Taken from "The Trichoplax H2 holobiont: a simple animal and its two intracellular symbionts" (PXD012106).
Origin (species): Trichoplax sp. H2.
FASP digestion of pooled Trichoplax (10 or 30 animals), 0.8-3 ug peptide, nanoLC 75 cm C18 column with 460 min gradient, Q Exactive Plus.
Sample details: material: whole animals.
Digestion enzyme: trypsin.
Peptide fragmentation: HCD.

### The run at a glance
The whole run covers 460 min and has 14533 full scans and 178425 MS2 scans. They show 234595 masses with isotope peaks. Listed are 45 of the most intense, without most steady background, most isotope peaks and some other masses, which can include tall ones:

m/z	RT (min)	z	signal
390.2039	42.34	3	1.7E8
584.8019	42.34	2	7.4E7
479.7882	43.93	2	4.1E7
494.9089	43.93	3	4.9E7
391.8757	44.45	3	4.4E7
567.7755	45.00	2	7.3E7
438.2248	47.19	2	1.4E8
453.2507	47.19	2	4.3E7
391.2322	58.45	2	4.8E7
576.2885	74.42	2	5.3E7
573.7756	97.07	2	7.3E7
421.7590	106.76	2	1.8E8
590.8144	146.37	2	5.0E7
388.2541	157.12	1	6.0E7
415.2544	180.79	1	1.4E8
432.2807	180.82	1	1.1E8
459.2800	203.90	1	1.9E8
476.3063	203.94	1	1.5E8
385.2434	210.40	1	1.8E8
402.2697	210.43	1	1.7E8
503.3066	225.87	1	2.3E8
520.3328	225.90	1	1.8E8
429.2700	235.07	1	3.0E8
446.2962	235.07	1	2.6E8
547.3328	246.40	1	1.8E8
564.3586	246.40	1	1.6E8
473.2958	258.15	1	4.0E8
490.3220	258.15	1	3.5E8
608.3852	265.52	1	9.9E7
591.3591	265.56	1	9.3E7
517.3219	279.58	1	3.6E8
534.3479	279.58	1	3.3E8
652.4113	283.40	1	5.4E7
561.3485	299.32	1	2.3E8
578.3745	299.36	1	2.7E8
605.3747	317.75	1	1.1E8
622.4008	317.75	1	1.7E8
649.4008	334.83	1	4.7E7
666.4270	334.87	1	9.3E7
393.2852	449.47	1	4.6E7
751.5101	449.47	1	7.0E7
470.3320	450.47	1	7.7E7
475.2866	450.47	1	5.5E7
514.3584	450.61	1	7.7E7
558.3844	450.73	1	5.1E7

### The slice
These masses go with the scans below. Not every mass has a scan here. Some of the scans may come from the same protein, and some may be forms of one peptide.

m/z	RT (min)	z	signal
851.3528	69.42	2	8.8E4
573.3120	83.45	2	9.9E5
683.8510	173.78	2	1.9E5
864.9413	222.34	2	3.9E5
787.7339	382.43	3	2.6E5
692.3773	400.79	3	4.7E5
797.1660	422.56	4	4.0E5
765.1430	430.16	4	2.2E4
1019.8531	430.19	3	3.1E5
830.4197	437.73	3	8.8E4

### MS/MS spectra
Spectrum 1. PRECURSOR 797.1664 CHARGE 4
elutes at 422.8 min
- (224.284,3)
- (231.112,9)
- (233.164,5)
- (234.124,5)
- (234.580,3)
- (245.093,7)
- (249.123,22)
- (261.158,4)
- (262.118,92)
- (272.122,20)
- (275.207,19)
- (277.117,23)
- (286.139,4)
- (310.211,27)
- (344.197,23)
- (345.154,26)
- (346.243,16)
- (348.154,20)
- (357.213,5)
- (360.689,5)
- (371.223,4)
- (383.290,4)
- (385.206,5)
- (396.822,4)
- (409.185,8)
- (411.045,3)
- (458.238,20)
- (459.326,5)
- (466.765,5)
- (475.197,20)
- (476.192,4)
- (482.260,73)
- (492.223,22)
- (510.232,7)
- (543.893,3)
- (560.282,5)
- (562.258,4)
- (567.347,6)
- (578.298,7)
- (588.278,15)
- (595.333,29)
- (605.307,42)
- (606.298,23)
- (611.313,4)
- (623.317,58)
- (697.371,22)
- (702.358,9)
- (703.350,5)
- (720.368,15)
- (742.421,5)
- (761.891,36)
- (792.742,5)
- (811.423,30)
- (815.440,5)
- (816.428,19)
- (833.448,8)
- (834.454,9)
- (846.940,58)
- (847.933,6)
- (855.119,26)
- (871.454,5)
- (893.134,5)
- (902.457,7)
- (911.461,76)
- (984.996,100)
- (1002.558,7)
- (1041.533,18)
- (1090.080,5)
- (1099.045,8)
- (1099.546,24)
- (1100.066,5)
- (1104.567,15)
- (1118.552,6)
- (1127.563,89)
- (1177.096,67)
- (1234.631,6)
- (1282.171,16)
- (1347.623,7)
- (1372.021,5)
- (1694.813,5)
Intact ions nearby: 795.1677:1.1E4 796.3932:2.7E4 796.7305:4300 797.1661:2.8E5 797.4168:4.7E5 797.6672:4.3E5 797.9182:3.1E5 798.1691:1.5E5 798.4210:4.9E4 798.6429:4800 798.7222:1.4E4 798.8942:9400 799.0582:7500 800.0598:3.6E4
Proposed peptide: FNFTLPIVGDIFEAVEYVEEREEIAKK (very high, 99%)
What each peak is: y2 (275.207); y3 (346.243); y4 (459.326); y8 (1002.558); y11++ (697.371); y12++ (761.891); y13++ (811.423); y14++ (846.940); y15++ (911.461); y16++ (984.996); y17++ (1041.533); y18++ (1099.045); y19++ (1127.563); y20++ (1177.096); y22++ (1282.171); y22+++ (855.119); b2 (262.118); b3 (409.185); b4 (510.232); b5 (623.317); b6 (720.368); b7 (833.448); b10 (1104.567); y15-H2O++ (902.457); y19-H2O++ (1118.552); b2-NH3 (245.093); b4-H2O (492.223); b5-H2O (605.307); b5-NH3 (606.298); b6-H2O (702.358); b6-NH3 (703.350); b7-H2O (815.440); b7-NH3 (816.428); a2 (234.124); FT-H2O internal (231.112); IF-CO internal (233.164); FT internal (249.123); IF internal (261.158); VGD internal (272.122); FE internal (277.117); GDI internal (286.139); PIV internal (310.211); FEA internal (348.154); IVGD internal (385.206); PIVGD internal (482.260); b7 13C (834.454)

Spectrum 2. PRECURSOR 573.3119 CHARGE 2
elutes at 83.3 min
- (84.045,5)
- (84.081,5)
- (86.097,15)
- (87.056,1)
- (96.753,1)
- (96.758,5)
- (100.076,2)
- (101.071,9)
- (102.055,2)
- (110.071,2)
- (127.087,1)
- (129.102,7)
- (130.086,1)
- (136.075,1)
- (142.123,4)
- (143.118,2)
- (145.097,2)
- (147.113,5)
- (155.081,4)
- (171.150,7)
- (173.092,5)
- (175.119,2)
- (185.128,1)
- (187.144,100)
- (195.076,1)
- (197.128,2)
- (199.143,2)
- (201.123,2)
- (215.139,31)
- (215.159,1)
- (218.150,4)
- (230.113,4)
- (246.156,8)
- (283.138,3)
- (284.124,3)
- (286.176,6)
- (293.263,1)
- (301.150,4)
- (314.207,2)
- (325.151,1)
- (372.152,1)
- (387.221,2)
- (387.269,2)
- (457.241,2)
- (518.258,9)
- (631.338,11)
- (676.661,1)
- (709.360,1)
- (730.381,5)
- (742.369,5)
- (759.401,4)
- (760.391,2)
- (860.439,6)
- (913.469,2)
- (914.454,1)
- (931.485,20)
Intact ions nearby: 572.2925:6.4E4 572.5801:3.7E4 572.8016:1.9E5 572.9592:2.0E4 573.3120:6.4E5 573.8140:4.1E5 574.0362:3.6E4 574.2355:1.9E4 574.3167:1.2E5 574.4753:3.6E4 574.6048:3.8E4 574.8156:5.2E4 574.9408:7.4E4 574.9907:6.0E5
Proposed peptide: TIATQIGNEAK (very high, 99%)
What each peak is: y1 (147.113); y2 (218.150); y5 (518.258); y6 (631.338); y7 (759.401); y8 (860.439); y9 (931.485); b2 (215.139); b3 (286.176); b4 (387.221); y1-H2O (129.102); y1-NH3 (130.086); y2-NH3 (201.123); y7-NH3 (742.369); y9-H2O (913.469); y9-NH3 (914.454); y9-H2O++ (457.241); b2-H2O (197.128); a2 (187.144); AT-CO internal (145.097); AT-H2O internal (155.081); AT internal (173.092); IA internal (185.128); TQ internal (230.113); ATQ-H2O internal (283.138); ATQ internal (301.150); GNEA internal (372.152); imm(E-H2O) (84.045); imm(K-NH3) (84.081); imm(L/I) (86.097); imm(N) (87.056); imm(Q) (101.071); imm(E) (102.055)

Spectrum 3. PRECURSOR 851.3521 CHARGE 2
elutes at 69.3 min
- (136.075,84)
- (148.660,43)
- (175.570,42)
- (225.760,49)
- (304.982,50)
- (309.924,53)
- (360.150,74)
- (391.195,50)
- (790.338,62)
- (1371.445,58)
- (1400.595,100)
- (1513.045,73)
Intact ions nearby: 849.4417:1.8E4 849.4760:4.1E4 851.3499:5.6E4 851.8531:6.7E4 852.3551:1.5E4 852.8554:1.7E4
Proposed peptide: SSQGYNSTSSDSYYR (low, 60%)
What each peak is: y6 (790.338); b4 (360.150); imm(Y) (136.075)

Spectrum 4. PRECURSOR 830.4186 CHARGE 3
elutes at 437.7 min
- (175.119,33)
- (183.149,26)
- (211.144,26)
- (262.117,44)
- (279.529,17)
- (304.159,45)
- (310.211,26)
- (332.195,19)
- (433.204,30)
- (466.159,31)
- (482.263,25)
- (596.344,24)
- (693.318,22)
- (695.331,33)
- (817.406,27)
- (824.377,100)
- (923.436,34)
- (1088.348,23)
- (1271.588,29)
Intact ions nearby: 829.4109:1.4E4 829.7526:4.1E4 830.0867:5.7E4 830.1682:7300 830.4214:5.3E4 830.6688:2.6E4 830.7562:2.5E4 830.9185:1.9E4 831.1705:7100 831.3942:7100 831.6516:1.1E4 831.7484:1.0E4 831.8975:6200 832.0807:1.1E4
Proposed peptide: FNFTLPIVGDIFEAVEYVEER picked at isotope +2 (high, 90%)
What each peak is: y1 (175.119); y2 (304.159); y3 (433.204); y5 (695.331); y6 (824.377); y7 (923.436); b2 (262.117); LP-CO internal (183.149); LP internal (211.144); PIV internal (310.211)

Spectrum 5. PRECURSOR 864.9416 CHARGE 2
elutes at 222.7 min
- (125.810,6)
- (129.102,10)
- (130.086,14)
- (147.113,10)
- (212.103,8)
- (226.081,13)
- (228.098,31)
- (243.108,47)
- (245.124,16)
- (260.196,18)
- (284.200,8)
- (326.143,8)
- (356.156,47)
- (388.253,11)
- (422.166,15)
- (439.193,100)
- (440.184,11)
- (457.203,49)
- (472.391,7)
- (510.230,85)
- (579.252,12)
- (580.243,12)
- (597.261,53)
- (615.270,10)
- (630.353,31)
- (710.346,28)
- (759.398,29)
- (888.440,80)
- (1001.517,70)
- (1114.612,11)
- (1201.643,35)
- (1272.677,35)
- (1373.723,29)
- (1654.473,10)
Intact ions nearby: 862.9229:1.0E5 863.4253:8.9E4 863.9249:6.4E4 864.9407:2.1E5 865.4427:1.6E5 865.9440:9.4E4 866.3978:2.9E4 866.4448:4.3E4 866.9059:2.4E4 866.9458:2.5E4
Proposed peptide: (+42.01)-ANQTASLIEENQQLK (very high, 99%)
What each peak is: y1 (147.113); y2 (260.196); y3 (388.253); y5 (630.353); y6 (759.398); y7 (888.440); y8 (1001.517); y9 (1114.612); y10 (1201.643); y11 (1272.677); y12 (1373.723); b2 (228.098); b3 (356.156); b4 (457.203); b6 (615.270); y1-H2O (129.102); y1-NH3 (130.086); b4-H2O (439.193); b5-H2O (510.230); b6-H2O (597.261); b7-H2O (710.346); NQ internal (243.108)

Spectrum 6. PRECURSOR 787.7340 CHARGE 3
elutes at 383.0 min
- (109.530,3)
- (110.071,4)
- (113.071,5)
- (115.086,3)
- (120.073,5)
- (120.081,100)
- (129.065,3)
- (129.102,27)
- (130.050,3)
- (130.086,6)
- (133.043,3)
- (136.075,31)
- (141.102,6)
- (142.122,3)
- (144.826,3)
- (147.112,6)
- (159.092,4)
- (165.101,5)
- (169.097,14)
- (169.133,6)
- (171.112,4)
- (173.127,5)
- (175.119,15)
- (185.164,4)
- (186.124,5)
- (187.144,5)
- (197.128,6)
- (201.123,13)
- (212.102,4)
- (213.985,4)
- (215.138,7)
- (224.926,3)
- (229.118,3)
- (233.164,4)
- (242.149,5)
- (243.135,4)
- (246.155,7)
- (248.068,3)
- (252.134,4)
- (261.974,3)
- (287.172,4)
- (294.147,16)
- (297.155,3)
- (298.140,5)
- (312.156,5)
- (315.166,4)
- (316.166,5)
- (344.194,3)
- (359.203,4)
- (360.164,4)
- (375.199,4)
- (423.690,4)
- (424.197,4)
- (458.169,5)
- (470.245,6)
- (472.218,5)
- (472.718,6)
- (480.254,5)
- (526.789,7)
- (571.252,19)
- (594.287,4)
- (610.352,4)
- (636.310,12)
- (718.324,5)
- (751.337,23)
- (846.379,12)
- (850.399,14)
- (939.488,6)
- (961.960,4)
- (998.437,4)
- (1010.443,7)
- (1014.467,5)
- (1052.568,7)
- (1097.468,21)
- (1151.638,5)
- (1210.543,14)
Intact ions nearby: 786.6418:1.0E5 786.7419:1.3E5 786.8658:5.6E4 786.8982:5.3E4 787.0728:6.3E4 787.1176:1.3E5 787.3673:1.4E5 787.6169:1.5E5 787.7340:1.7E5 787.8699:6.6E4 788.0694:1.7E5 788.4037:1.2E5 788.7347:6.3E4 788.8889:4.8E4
Proposed peptide: SGGLQGKPVDLVLSC(+57.02)VDNFEAR (very high, 99%)
What each peak is: y1 (175.119); y2 (246.155); y3 (375.199); y5 (636.310); y6 (751.337); y7 (850.399); y8 (1010.443); y9 (1097.468); y10 (1210.543); b4 (315.166); b10 (939.488); b10++ (470.245); b11 (1052.568); b11++ (526.789); b12 (1151.638); b4-H2O (297.155); a4 (287.172); PV-CO internal (169.133); GL internal (171.112); LS-CO internal (173.127); GK internal (186.124); PV internal (197.128); LS internal (201.123); DL internal (229.118); LQ internal (242.149); SC(+57.02) internal (248.068); PVD internal (312.156); imm(F) (120.081); imm(C(cam)) (133.043)

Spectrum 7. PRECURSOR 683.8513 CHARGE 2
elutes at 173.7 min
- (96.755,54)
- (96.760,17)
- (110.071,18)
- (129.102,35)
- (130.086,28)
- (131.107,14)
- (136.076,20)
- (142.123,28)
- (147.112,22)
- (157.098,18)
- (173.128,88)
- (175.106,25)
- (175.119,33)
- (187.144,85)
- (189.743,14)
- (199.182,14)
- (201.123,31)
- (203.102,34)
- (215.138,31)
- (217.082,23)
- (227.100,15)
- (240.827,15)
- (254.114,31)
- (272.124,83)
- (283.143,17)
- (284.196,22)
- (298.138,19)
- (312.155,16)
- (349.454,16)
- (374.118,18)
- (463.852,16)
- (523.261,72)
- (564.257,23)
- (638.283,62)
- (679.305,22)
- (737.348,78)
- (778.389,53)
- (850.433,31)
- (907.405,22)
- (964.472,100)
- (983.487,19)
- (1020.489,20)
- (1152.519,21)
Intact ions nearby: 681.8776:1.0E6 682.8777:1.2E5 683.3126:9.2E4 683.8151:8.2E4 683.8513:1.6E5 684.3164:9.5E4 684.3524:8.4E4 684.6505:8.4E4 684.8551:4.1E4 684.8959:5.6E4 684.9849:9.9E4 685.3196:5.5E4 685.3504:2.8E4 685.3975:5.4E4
Proposed peptide: TTSINLVDYANR (very high, 99%)
What each peak is: y1 (175.119); y4 (523.261); y5 (638.283); y6 (737.348); y7 (850.433); y8 (964.472); b2 (203.102); b3-H2O (272.124); a2 (175.106); imm(Y) (136.076)

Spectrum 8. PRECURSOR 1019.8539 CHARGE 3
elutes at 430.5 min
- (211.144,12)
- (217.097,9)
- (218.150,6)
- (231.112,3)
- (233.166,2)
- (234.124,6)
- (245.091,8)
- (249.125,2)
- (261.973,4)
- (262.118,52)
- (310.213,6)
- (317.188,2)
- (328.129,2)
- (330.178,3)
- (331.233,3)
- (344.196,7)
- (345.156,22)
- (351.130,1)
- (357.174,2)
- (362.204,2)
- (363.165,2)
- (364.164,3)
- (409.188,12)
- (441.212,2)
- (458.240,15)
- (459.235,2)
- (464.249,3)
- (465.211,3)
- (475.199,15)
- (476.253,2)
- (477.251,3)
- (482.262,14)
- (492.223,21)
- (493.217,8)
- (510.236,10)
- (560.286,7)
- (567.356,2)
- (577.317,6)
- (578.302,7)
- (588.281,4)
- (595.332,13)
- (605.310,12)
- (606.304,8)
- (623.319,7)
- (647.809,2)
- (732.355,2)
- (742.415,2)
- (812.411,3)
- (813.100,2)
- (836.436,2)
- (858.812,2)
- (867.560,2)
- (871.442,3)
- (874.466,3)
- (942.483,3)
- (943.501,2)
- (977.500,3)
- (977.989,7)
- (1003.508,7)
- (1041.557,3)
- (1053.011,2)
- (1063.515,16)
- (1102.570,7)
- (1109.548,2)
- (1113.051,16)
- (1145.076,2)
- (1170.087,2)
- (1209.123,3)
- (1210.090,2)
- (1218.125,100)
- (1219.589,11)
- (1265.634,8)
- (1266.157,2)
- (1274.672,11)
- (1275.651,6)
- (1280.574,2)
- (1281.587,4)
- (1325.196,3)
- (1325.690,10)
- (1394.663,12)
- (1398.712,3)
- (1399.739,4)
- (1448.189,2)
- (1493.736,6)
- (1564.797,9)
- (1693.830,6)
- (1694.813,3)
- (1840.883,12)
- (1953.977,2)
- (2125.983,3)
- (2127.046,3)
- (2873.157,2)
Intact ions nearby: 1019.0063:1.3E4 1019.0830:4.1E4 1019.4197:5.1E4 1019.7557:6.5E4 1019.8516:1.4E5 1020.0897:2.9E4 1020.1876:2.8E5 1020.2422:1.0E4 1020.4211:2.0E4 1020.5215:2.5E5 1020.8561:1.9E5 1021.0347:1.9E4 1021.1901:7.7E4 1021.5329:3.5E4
Compared with scan 1, this peptide measures about 128.10 Da lighter. Recurring here: scan 1's b2, b3, b4 and b5. Moved by the same mass, divided by the ion's charge: scan 1's y3 to 218.150 (y2 here), y4 to 331.233 (y3 here), y8 to 874.466 (y7 here), y17++ to 977.500 (y16++ here), y19++ to 1063.515 (y18++ here).
Proposed peptide: FNFTLPIVGDIFEAVEYVEEREEIAK (very high, 99%)
What each peak is: y2 (218.150); y3 (331.233); y7 (874.466); y8 (1003.508); y9 (1102.570); y10 (1265.634); y11 (1394.663); y12 (1493.736); y14 (1693.830); y15 (1840.883); y16 (1953.977); y16++ (977.500); y18++ (1063.515); y19++ (1113.051); y21++ (1218.125); y22++ (1274.672); y23++ (1325.196); y24++ (1398.712); b2 (262.118); b3 (409.188); b4 (510.236); b5 (623.319); b14 (1564.797); y21-H2O++ (1209.123); y22-NH3++ (1266.157); b2-NH3 (245.091); b4-H2O (492.223); b4-NH3 (493.217); b5-H2O (605.310); b5-NH3 (606.304); a2 (234.124); LP internal (211.144); FT-H2O internal (231.112); FT internal (249.125); PIV internal (310.213); FTL-H2O internal (344.196); NFT-H2O internal (345.156); FTL internal (362.204); NFT internal (363.165); NFTL internal (476.253); PIVGD internal (482.262); y23++ 13C (1325.690)

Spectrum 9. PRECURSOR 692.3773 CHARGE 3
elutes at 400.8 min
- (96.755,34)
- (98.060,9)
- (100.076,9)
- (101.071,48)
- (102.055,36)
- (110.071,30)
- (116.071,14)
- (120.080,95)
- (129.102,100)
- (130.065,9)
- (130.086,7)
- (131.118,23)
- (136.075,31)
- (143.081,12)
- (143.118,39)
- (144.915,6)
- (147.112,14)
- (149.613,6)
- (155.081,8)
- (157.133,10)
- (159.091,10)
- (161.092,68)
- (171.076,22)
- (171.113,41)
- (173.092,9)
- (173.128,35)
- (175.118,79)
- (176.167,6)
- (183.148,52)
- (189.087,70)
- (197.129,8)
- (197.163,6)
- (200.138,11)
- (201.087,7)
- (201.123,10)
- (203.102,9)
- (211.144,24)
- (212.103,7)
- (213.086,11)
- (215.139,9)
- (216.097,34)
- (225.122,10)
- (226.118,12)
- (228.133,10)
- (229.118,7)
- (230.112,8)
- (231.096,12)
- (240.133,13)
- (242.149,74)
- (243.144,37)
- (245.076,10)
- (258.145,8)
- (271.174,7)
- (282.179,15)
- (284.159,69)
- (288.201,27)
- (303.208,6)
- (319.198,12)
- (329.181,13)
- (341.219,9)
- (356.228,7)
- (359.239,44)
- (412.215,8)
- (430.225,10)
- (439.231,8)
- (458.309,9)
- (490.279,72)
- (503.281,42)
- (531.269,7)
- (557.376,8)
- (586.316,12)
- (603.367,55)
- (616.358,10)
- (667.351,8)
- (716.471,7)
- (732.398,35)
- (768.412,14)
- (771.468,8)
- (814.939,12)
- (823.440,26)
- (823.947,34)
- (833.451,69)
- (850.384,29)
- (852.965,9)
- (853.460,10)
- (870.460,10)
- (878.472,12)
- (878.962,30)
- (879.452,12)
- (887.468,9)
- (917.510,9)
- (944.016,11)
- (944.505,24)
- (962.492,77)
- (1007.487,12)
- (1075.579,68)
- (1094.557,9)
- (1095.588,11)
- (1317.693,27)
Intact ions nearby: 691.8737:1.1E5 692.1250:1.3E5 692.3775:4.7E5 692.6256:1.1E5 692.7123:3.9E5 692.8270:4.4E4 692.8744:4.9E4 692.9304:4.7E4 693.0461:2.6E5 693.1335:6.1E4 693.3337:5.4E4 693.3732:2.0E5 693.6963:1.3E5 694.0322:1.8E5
Proposed peptide: TSLQTNINKLETEIMALR (very high, 99%)
What each peak is: y1 (175.118); y2 (288.201); y3 (359.239); y4 (490.279); y5 (603.367); y6 (732.398); y7 (833.451); y8 (962.492); y9 (1075.579); y11 (1317.693); y14++ (823.440); y15++ (887.468); y16++ (944.016); b2 (189.087); b4 (430.225); b5 (531.269); y2-NH3 (271.174); y14-NH3++ (814.939); y15-H2O++ (878.472); y15-NH3++ (878.962); b2-H2O (171.076); b3-H2O (284.159); b4-H2O (412.215); a2 (161.092); a5 (503.281); SLQ internal (329.181); INK internal (356.228); imm(Q) (101.071); imm(E) (102.055); y14++ 13C (823.947)

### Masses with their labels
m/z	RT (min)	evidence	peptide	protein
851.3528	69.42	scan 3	SSQGYNSTSSDSYYR (uncertain)	B30.2/SPRY domain-containing protein (B3SC93), if the peptide is right
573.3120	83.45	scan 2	TIATQIGNEAK	Prominin-1 (B3S359)
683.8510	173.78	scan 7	TTSINLVDYANR	Prominin-1 (B3S359)
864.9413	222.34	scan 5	(+42.01)-ANQTASLIEENQQLK	Ubiquitin-like modifier-activating enzyme 5 (B3RS43)
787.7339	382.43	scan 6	SGGLQGKPVDLVLSC(+57.02)VDNFEAR	Ubiquitin-like modifier-activating enzyme 5 (B3RS43)
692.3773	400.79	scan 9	TSLQTNINKLETEIMALR	Prominin-1 (B3S359)
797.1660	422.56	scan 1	FNFTLPIVGDIFEAVEYVEEREEIAKK	B30.2/SPRY domain-containing protein (B3SC93)
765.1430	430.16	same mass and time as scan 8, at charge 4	FNFTLPIVGDIFEAVEYVEEREEIAK	B30.2/SPRY domain-containing protein (B3SC93)
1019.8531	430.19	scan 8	FNFTLPIVGDIFEAVEYVEEREEIAK	B30.2/SPRY domain-containing protein (B3SC93)
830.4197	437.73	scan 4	FNFTLPIVGDIFEAVEYVEER picked at isotope +2	B30.2/SPRY domain-containing protein (B3SC93)

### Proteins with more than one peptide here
- Scans 1, 4 and 8: 3 peptides of B30.2/SPRY domain-containing protein (TRIADDRAFT_61890, B3SC93, Trichoplax adhaerens). These scans cover residues 637-663 of its 906 residues. Scan 3 may belong here too.
- Scans 2, 7 and 9: 3 peptides of Prominin-1 (TRIADDRAFT_58607, B3S359, Trichoplax adhaerens). These scans cover residues 650-661, 698-715 and 746-756 of its 854 residues.
- Scans 5 and 6: 2 peptides of Ubiquitin-like modifier-activating enzyme 5 (TRIADDRAFT_54467, B3RS43, Trichoplax adhaerens). These scans cover residues 2-16 and 163-184 of its 405 residues.